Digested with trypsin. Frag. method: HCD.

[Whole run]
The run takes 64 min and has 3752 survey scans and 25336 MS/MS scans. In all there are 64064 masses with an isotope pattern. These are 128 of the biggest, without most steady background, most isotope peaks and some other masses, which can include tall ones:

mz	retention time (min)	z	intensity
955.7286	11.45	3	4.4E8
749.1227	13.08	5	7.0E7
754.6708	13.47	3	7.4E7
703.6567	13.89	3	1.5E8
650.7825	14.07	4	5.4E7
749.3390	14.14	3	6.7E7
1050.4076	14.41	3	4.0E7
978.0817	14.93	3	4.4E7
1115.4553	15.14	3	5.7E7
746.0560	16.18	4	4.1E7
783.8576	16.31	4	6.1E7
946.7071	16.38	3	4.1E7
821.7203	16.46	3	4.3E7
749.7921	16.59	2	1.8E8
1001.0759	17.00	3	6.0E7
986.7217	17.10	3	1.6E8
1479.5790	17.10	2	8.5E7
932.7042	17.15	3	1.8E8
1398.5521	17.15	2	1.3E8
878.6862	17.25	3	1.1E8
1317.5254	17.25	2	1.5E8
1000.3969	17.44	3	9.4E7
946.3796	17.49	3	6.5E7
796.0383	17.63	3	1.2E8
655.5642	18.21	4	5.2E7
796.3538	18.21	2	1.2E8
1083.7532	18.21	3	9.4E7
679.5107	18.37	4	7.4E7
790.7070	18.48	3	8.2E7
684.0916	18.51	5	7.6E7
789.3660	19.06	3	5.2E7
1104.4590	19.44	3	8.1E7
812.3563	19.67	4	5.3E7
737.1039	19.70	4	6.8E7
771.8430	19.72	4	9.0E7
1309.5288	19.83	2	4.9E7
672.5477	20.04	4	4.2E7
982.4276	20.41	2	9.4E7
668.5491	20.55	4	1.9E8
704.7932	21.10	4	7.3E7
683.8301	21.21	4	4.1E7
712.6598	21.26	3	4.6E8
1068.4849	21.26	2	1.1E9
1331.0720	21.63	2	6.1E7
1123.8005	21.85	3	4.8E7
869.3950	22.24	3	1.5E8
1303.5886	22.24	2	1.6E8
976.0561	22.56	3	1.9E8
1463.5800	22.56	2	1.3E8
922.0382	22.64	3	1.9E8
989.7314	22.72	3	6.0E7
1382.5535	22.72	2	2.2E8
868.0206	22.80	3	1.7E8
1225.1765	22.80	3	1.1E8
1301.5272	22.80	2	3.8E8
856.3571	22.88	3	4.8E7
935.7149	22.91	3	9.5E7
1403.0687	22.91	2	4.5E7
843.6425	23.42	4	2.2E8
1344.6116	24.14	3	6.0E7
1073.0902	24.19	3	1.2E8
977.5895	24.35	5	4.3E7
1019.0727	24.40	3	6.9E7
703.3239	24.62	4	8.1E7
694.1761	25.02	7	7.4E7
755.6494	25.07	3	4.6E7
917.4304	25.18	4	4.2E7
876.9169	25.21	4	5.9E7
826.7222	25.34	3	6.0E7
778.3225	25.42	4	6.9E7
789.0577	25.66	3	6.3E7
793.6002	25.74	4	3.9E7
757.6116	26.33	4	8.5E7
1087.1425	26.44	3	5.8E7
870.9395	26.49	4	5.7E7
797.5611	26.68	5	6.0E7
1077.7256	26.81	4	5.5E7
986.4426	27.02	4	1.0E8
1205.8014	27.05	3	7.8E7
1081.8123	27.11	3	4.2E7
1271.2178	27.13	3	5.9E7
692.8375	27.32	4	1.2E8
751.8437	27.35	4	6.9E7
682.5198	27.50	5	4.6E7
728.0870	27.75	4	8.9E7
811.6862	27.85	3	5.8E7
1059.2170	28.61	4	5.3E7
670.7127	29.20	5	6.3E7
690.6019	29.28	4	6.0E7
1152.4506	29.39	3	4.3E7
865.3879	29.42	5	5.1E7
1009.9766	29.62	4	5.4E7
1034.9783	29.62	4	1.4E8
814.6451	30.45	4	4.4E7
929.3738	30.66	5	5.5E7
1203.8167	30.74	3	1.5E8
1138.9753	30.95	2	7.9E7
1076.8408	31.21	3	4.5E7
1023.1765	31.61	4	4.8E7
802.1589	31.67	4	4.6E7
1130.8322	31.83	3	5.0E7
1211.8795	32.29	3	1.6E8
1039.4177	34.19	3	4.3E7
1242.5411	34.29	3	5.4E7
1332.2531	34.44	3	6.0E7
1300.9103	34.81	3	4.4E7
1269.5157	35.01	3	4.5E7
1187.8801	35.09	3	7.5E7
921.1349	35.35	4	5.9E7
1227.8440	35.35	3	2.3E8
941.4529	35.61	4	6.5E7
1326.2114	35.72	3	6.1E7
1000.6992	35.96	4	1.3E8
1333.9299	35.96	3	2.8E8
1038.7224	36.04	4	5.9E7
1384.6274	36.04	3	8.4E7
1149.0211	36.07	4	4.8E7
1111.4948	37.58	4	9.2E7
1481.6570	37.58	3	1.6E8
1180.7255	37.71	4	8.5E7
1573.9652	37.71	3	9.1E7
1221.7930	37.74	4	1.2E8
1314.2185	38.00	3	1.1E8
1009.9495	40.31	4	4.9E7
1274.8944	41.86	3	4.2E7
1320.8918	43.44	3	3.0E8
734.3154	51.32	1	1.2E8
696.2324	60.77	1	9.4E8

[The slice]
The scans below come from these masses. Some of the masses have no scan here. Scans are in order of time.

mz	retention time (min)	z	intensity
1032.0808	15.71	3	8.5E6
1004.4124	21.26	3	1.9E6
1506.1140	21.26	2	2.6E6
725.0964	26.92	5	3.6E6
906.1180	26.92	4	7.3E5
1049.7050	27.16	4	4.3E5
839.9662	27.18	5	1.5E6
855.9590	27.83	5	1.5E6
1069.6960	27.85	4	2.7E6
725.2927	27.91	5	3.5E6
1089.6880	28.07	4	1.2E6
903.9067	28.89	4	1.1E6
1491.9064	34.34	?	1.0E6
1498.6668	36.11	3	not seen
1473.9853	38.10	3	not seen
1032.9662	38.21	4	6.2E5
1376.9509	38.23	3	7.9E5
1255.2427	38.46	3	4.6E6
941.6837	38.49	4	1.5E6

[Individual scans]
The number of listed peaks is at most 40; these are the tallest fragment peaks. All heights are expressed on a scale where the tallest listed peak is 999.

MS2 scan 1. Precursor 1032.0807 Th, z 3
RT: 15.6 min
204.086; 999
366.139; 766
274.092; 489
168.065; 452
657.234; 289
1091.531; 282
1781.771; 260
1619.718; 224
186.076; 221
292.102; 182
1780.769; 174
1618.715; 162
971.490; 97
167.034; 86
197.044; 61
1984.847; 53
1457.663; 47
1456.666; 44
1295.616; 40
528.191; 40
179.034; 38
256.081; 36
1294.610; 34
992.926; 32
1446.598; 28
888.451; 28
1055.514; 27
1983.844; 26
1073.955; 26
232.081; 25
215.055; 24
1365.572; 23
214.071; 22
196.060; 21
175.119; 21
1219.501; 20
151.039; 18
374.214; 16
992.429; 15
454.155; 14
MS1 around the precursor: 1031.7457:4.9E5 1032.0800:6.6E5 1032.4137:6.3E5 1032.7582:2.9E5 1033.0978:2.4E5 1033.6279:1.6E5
Possible sequences:
1) N(+2204.77)VTAEQAR isolated at M+1 - probable, 90%
Peak labels:
* 204.086 = oxonium HexNAc
* 366.139 = oxonium HexHexNAc
* 274.092 = oxonium NeuAc-H2O
* 168.065 = oxonium HexNAc-2H2O
* 657.234 = oxonium HexHexNAcNeuAc
* 1091.531 = Y1
* 1781.771 = Y5 M+1
* 1619.718 = Y4 M+1
* 186.076 = oxonium HexNAc-H2O
* 292.102 = oxonium NeuAc
* 1780.769 = Y5
* 1618.715 = Y4
* 1457.663 = Y3 M+1
* 1456.666 = Y3
* 1295.616 = Y2 M+1
* 528.191 = oxonium Hex2HexNAc
* 1294.610 = Y2
* 888.451 = Y0
* 175.119 = y1
* 374.214 = y3

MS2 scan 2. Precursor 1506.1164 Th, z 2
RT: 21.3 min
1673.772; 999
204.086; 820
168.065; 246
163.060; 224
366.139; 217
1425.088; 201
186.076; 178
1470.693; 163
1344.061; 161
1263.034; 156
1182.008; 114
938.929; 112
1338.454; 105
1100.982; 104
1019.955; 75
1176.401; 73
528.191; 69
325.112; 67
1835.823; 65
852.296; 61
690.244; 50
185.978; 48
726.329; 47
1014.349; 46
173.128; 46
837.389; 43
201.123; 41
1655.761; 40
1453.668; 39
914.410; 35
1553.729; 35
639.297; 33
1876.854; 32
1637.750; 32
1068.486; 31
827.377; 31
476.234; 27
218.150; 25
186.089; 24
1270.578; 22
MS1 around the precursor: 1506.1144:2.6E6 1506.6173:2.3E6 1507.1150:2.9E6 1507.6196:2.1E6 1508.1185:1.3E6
Possible sequences:
1) TVLENSTSYEEAK plus an N-glycan near 1541 Da; its composition is open - probable, 90%
Peak labels:
* 1673.772 = Y1
* 204.086 = oxonium HexNAc
* 168.065 = oxonium HexNAc-2H2O
* 366.139 = oxonium HexHexNAc
* 186.076 = oxonium HexNAc-H2O
* 1470.693 = Y0
* 1182.008 = Y5++
* 938.929 = Y2++
* 1100.982 = Y4++
* 1019.955 = Y3++
* 528.191 = oxonium Hex2HexNAc
* 726.329 = y6
* 173.128 = a2
* 837.389 = Y1++
* 201.123 = b2
* 914.410 = y8
* 639.297 = y5
* 1876.854 = Y2
* 827.377 = y7
* 476.234 = y4
* 218.150 = y2
* 1270.578 = y11

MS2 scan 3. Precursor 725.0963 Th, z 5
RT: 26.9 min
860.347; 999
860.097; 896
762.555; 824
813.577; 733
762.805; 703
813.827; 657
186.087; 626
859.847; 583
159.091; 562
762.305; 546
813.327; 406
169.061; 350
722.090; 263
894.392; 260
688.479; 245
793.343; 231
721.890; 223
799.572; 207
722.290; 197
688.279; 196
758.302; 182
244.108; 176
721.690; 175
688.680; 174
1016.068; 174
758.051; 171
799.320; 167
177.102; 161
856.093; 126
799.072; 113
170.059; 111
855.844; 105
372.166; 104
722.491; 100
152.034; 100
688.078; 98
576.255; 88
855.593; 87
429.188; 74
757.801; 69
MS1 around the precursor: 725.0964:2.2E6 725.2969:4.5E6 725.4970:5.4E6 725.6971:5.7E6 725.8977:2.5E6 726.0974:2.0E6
Possible sequences:
1) GQWGFPSC(+57.02)RPC(+57.02)VC(+57.02)NGHADEC(+57.02)NTHTGAC(+57.02)LGC(+57.02)R - possible, 60%
2) something unlisted - possible, 40%
Peak labels:
* 186.087 = b2
* 159.091 = imm(W)
* 169.061 = b2-NH3
* 722.090 = precursor-NH3^5 M+2
* 894.392 = y8
* 688.479 = y29^5 M+2
* 793.343 = y7
* 721.890 = precursor-NH3^5 M+1
* 722.290 = precursor-NH3^5 M+3
* 688.279 = y29^5 M+1
* 758.302 = internal-PSC(+57.02)RPC(+57.02)
* 721.690 = precursor-NH3^5
* 688.680 = y29^5 M+3
* 1016.068 = y26+++
* 372.166 = b3
* 688.078 = y29^5
* 576.255 = b5
* 429.188 = b4

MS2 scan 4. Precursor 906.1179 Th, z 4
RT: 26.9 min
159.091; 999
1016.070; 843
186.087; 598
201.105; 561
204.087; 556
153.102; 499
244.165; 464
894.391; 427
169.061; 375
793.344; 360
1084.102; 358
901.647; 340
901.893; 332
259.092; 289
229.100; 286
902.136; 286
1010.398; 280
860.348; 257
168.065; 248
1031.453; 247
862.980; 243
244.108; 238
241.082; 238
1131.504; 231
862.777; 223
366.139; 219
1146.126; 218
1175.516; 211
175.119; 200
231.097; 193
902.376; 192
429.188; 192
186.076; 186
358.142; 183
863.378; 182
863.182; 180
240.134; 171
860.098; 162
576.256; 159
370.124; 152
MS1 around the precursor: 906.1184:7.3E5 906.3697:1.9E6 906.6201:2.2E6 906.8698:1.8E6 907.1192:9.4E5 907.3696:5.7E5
Possible sequences:
1) GQWGFPSC(+57.02)RPC(+57.02)VC(+57.02)NGHADEC(+57.02)NTHTGAC(+57.02)LGC(+57.02)R - probable, 90%
Peak labels:
* 159.091 = imm(W)
* 1016.070 = y26+++
* 186.087 = b2
* 894.391 = y8
* 169.061 = b2-NH3
* 793.344 = y7
* 1084.102 = y28+++
* 1031.453 = y9
* 244.108 = internal-WG
* 1146.126 = y29+++
* 175.119 = y1
* 429.188 = b4
* 576.256 = b5

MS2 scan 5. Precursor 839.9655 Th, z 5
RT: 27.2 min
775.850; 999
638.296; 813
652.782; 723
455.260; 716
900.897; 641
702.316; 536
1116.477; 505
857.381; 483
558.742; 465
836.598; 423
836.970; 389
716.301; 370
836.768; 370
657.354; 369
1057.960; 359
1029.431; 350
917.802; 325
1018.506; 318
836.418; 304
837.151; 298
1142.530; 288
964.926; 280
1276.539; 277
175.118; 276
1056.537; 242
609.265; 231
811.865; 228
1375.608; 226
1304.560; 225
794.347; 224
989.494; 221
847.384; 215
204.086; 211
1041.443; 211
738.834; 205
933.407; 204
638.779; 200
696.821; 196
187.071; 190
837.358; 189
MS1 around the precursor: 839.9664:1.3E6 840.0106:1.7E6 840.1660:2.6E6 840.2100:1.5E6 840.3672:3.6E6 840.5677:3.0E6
Possible sequences:
1) QPQENTTHVEEVTEAGDSEGEQSYFVSTPDEHPGGHDR - probable, 90%
Peak labels:
* 775.850 = y14++
* 638.296 = y6
* 652.782 = y12++
* 900.897 = y16++
* 702.316 = y13++
* 1116.477 = y10
* 857.381 = y15++
* 558.742 = y10++
* 1057.960 = y19++
* 964.926 = y17++
* 1276.539 = b11-NH3
* 175.118 = y1
* 609.265 = y11++
* 811.865 = b14++
* 1375.608 = b12-NH3
* 1304.560 = y12
* 847.384 = b15++
* 1041.443 = b19++
* 738.834 = b13-NH3++
* 933.407 = b17++
* 638.779 = b11-NH3++
* 696.821 = b12++
* 187.071 = internal-EG

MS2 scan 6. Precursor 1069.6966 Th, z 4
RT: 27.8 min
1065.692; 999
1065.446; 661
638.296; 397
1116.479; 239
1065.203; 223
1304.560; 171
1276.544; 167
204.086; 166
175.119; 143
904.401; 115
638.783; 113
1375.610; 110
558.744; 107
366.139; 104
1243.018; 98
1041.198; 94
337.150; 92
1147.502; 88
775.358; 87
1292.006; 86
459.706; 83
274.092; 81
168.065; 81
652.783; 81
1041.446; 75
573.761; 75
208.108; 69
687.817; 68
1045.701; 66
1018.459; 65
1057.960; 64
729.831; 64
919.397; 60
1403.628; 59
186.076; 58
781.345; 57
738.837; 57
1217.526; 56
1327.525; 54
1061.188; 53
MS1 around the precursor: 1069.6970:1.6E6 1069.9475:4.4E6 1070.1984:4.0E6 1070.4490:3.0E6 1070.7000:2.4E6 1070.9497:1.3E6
Relative to scan 5, this peptide measures about 79.97 Da heavier. Recurring here: scan 5's y1, y6, y10, y10++, y12, y12++ and y19++.
Possible sequences:
1) QPQENTTHVEEVTEAGDS(+79.97)EGEQSYFVSTPDEHPGGHDR - likely, 65%
2) QPQENTTHVEEVTEAGDSEGEQS(+79.97)YFVSTPDEHPGGHDR - unlikely, 15%
3) something unlisted - unlikely, 20%
Peak labels, taking the likeliest candidate:
* 1065.692 = precursor-NH3++++ M+1
* 1065.446 = precursor-NH3++++
* 638.296 = y6
* 1116.479 = y10
* 1304.560 = y12
* 1276.544 = b11-NH3
* 175.119 = y1
* 904.401 = y8
* 1375.610 = b12-NH3
* 558.744 = y10++
* 1243.018 = y23-H3PO4++
* 337.150 = b3-NH3
* 1147.502 = b10-NH3
* 775.358 = y7
* 1292.006 = y23++
* 459.706 = b8-H2O++
* 652.783 = y12++
* 573.761 = b10-H2O++
* 208.108 = b2-H2O
* 687.817 = b12-H2O++
* 1018.459 = b9-NH3
* 1057.960 = y19++
* 919.397 = b8-NH3
* 1403.628 = y13
* 781.345 = b7-H2O
* 738.837 = b13-NH3++
* 1217.526 = y11
* 1327.525 = y24++

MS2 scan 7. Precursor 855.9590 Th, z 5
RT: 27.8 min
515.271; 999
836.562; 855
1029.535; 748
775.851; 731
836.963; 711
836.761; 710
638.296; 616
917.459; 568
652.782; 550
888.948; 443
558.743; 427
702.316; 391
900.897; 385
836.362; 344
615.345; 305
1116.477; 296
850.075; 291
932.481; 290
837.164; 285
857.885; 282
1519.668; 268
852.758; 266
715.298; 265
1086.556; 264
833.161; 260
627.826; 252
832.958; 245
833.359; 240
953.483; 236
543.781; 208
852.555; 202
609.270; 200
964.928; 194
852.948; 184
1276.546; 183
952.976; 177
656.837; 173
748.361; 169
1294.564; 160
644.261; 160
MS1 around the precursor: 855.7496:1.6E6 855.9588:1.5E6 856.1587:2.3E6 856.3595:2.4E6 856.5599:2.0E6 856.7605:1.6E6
Possible sequences:
1) QPQENTTHVEEVTEAGDS(+79.97)EGEQSYFVSTPDEHPGGHDR - unlikely, 30%
2) QPQENTTHVEEVT(+79.97)EAGDSEGEQSYFVSTPDEHPGGHDR - unlikely, 10%
3) QPQENT(+79.97)THVEEVTEAGDSEGEQSYFVSTPDEHPGGHDR - unlikely, 10%
4) QPQENTT(+79.97)HVEEVTEAGDSEGEQSYFVSTPDEHPGGHDR - unlikely, 10%
5) something unlisted - possible, 40%
Peak labels, taking the likeliest candidate:
* 836.562 = precursor-H3PO4^5 M+1
* 775.851 = y14++
* 836.963 = precursor-H3PO4^5 M+3
* 836.761 = precursor-H3PO4^5 M+2
* 638.296 = y6
* 652.782 = y12++
* 558.743 = y10++
* 702.316 = y13++
* 900.897 = y16++
* 836.362 = precursor-H3PO4^5
* 1116.477 = y10
* 852.758 = precursor-NH3^5 M+1
* 852.555 = precursor-NH3^5
* 609.270 = y11++
* 964.928 = y17++
* 1276.546 = b11-NH3

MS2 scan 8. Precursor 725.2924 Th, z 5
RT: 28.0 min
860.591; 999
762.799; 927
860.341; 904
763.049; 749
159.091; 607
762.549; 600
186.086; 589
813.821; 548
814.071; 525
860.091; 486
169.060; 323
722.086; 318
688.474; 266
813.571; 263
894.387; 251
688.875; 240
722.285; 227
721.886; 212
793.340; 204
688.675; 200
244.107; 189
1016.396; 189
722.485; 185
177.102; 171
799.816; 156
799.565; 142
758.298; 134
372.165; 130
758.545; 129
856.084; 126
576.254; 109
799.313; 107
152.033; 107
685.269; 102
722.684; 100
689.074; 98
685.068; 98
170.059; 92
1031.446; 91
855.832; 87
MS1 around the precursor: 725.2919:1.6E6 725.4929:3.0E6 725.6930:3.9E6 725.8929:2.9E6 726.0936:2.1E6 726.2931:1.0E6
Possible sequences:
1) GQWGFPSC(+57.02)RPC(+57.02)VC(+57.02)N(+0.98)GHADEC(+57.02)NTHTGAC(+57.02)LGC(+57.02)R - possible, 40%
2) GQWGFPSC(+57.02)RPC(+57.02)VC(+57.02)NGHADEC(+57.02)N(+0.98)THTGAC(+57.02)LGC(+57.02)R - unlikely, 5%
3) something unlisted - possible, 55%
Peak labels, taking the likeliest candidate:
* 159.091 = imm(W)
* 186.086 = b2
* 169.060 = b2-NH3
* 722.086 = precursor-NH3^5 M+1
* 894.387 = y8
* 722.285 = precursor-NH3^5 M+2
* 721.886 = precursor-NH3^5
* 793.340 = y7
* 1016.396 = y26+++
* 722.485 = precursor-NH3^5 M+3
* 372.165 = b3
* 576.254 = b5
* 1031.446 = y9

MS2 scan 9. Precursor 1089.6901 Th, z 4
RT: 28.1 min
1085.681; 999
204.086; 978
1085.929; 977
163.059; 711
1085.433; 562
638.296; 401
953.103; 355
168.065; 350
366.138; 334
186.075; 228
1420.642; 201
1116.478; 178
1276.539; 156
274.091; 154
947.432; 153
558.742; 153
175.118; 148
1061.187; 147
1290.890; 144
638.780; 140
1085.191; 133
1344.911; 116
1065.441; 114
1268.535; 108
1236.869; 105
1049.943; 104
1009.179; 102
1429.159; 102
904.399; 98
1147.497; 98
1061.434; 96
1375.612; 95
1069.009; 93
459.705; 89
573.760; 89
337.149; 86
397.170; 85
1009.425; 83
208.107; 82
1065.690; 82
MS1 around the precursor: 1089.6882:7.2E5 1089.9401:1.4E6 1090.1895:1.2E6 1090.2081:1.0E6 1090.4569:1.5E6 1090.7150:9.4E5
Possible sequences: unknown

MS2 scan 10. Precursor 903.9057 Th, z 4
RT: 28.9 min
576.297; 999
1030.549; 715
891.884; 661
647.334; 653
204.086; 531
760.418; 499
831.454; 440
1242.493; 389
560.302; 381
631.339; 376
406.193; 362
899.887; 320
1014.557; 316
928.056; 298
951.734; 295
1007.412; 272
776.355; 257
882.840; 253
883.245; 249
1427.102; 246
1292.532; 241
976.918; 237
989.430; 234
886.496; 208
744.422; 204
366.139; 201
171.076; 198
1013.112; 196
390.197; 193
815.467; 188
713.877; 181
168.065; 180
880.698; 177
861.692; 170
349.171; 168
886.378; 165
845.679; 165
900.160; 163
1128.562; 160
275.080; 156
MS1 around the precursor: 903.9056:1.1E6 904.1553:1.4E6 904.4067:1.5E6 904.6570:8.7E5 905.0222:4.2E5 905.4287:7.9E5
Possible sequences: unknown

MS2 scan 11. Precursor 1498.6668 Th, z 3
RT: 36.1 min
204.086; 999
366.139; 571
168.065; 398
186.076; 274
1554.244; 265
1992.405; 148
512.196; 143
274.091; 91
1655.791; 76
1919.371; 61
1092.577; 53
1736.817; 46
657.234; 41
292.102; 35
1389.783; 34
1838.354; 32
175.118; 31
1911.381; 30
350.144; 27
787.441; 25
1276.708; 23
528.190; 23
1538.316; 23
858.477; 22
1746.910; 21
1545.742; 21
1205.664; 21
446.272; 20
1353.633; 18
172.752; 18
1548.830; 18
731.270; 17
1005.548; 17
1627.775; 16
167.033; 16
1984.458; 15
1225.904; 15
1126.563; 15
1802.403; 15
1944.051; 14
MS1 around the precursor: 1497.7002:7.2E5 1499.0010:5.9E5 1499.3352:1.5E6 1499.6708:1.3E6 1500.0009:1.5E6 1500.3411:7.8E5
Possible sequences: unknown

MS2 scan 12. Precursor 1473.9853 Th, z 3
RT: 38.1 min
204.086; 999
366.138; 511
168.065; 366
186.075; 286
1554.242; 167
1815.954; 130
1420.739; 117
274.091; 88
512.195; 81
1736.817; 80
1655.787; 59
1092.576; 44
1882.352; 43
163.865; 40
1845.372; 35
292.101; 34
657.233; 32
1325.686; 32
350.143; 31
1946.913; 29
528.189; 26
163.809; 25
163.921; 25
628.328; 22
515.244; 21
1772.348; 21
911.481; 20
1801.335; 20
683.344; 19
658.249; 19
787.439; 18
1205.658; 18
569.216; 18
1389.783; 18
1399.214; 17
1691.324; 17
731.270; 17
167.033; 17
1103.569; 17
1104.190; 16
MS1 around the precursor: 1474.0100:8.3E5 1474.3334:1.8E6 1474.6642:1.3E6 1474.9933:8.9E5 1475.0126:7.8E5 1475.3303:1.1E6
Possible sequences: unknown

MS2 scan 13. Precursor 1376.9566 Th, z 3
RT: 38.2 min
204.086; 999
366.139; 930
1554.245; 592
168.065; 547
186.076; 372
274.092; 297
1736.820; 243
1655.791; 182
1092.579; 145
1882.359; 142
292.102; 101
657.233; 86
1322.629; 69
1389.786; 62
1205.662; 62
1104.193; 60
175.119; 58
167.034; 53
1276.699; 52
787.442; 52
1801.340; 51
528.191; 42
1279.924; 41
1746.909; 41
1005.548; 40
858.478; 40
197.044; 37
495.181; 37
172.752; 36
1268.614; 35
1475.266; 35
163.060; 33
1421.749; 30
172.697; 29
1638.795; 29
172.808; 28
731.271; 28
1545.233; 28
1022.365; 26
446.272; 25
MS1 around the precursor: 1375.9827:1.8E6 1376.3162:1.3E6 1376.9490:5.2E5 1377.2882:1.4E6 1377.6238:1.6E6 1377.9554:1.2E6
Possible sequences: no peptide assigned

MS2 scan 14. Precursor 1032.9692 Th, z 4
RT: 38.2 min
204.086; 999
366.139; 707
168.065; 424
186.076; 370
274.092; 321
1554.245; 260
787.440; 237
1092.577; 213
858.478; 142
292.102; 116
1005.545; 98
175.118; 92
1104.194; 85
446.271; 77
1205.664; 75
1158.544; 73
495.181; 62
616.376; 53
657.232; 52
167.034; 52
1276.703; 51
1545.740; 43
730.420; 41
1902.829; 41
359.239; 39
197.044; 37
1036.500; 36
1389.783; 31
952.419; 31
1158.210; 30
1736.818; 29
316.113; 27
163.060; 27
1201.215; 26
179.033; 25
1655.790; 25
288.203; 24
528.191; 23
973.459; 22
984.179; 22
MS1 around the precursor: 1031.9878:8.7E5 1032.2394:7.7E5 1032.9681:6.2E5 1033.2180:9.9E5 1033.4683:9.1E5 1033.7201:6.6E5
Possible sequences:
1) ADEATTQKQSGEDNQDLAISFAGNGLSALR plus O-linked sugar of composition HexNAc2Hex2NeuAc1 (+1021.360 Da), site not determined - probable, 90%
Peak labels:
* 204.086 = oxonium HexNAc
* 366.139 = oxonium HexHexNAc
* 168.065 = oxonium HexNAc-2H2O
* 186.076 = oxonium HexNAc-H2O
* 274.092 = oxonium NeuAc-H2O
* 1554.245 = Y0++
* 787.440 = y8
* 1092.577 = y11
* 858.478 = y9
* 292.102 = oxonium NeuAc
* 1005.545 = y10
* 175.118 = y1
* 1104.194 = Y1+++
* 446.271 = y4
* 1205.664 = y12
* 616.376 = y6
* 657.232 = oxonium HexHexNAcNeuAc
* 1276.703 = y13
* 730.420 = y7
* 1902.829 = b18
* 359.239 = y3
* 1036.500 = Y0+++
* 1389.783 = y14
* 316.113 = b3
* 1655.790 = Y1++
* 288.203 = y2
* 528.191 = oxonium Hex2HexNAc
* 973.459 = b9

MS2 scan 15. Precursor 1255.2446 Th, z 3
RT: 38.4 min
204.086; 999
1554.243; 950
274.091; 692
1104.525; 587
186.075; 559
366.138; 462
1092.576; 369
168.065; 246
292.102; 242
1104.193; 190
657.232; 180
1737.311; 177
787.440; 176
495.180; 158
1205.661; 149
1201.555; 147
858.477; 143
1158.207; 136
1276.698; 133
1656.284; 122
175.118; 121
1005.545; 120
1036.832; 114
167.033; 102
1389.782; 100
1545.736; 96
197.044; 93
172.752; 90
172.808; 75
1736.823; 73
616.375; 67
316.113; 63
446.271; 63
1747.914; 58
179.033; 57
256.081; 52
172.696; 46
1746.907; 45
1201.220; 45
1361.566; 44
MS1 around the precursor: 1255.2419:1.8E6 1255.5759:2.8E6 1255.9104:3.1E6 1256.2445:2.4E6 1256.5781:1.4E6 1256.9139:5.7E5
Possible sequences:
1) ADEATTQKQSGEDNQDLAISFAGNGLSALR + O-linked sugar of composition HexNAc1Hex1NeuAc1 (+656.228 Da) (site open) - probable, 90%
Peak labels:
* 204.086 = oxonium HexNAc
* 1554.243 = Y0++
* 274.091 = oxonium NeuAc-H2O
* 1104.525 = Y1+++ M+1
* 186.075 = oxonium HexNAc-H2O
* 366.138 = oxonium HexHexNAc
* 1092.576 = y11
* 168.065 = oxonium HexNAc-2H2O
* 292.102 = oxonium NeuAc
* 1104.193 = Y1+++
* 657.232 = oxonium HexHexNAcNeuAc
* 787.440 = y8
* 1205.661 = y12
* 858.477 = y9
* 1276.698 = y13
* 175.118 = y1
* 1005.545 = y10
* 1389.782 = y14
* 616.375 = y6
* 316.113 = b3
* 446.271 = y4
* 1747.914 = y17 M+1
* 1746.907 = y17
* 1361.566 = b13

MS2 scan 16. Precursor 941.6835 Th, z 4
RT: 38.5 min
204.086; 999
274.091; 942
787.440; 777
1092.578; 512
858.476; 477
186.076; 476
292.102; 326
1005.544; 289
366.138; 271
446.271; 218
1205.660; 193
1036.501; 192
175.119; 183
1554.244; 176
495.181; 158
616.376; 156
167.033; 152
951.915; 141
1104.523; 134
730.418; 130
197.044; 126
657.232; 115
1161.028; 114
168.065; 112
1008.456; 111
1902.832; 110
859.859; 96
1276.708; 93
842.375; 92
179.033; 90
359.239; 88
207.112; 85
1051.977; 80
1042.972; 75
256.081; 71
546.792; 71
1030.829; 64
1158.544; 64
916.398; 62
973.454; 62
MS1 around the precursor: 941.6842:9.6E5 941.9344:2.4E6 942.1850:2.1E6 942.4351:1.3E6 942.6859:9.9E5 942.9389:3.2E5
Possible sequences:
1) ADEATTQKQSGEDNQDLAISFAGNGLSALR, carrying O-linked sugar of composition HexNAc1Hex1NeuAc1 (+656.228 Da) at an undetermined site - probable, 90%
Peak labels:
* 204.086 = oxonium HexNAc
* 274.091 = oxonium NeuAc-H2O
* 787.440 = y8
* 1092.578 = y11
* 858.476 = y9
* 186.076 = oxonium HexNAc-H2O
* 292.102 = oxonium NeuAc
* 1005.544 = y10
* 366.138 = oxonium HexHexNAc
* 446.271 = y4
* 1205.660 = y12
* 1036.501 = Y0+++
* 175.119 = y1
* 1554.244 = Y0++
* 616.376 = y6
* 951.915 = b18++
* 730.418 = y7
* 657.232 = oxonium HexHexNAcNeuAc
* 1161.028 = b22++
* 168.065 = oxonium HexNAc-2H2O
* 1008.456 = b19++
* 1902.832 = b18
* 859.859 = b16++
* 1276.708 = y13
* 359.239 = y3
* 1051.977 = b20++
* 1042.972 = b20-H2O++
* 546.792 = y11++
* 916.398 = b17++
* 973.454 = b9

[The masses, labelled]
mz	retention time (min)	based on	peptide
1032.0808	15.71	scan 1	N(+2204.77)VTAEQAR isolated at M+1
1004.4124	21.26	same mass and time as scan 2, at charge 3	TVLENSTSYEEAK with an N-glycan of about 1541 Da, composition not settled
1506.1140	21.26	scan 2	TVLENSTSYEEAK plus an N-glycan near 1541 Da; its composition is open
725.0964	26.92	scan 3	GQWGFPSC(+57.02)RPC(+57.02)VC(+57.02)NGHADEC(+57.02)NTHTGAC(+57.02)LGC(+57.02)R (uncertain)
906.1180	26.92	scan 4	GQWGFPSC(+57.02)RPC(+57.02)VC(+57.02)NGHADEC(+57.02)NTHTGAC(+57.02)LGC(+57.02)R
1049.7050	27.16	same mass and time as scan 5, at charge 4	QPQENTTHVEEVTEAGDSEGEQSYFVSTPDEHPGGHDR
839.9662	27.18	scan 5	QPQENTTHVEEVTEAGDSEGEQSYFVSTPDEHPGGHDR
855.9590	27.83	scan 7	QPQENTTHVEEVTEAGDS(+79.97)EGEQSYFVSTPDEHPGGHDR (only a guess)
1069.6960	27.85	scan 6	QPQENTTHVEEVTEAGDS(+79.97)EGEQSYFVSTPDEHPGGHDR (uncertain)
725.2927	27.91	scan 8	GQWGFPSC(+57.02)RPC(+57.02)VC(+57.02)N(+0.98)GHADEC(+57.02)NTHTGAC(+57.02)LGC(+57.02)R (only a guess)
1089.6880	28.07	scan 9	unassigned
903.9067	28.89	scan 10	unassigned
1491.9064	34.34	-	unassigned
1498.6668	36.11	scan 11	unassigned
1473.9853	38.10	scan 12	unassigned
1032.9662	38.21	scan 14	ADEATTQKQSGEDNQDLAISFAGNGLSALR and O-linked sugar of composition HexNAc2Hex2NeuAc1 (+1021.360 Da), position not fixed by the fragments
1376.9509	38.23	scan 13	unassigned
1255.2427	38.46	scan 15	ADEATTQKQSGEDNQDLAISFAGNGLSALR with O-linked sugar of composition HexNAc1Hex1NeuAc1 (+656.228 Da); the site is not settled
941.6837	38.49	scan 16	ADEATTQKQSGEDNQDLAISFAGNGLSALR, carrying O-linked sugar of composition HexNAc1Hex1NeuAc1 (+656.228 Da) at an undetermined site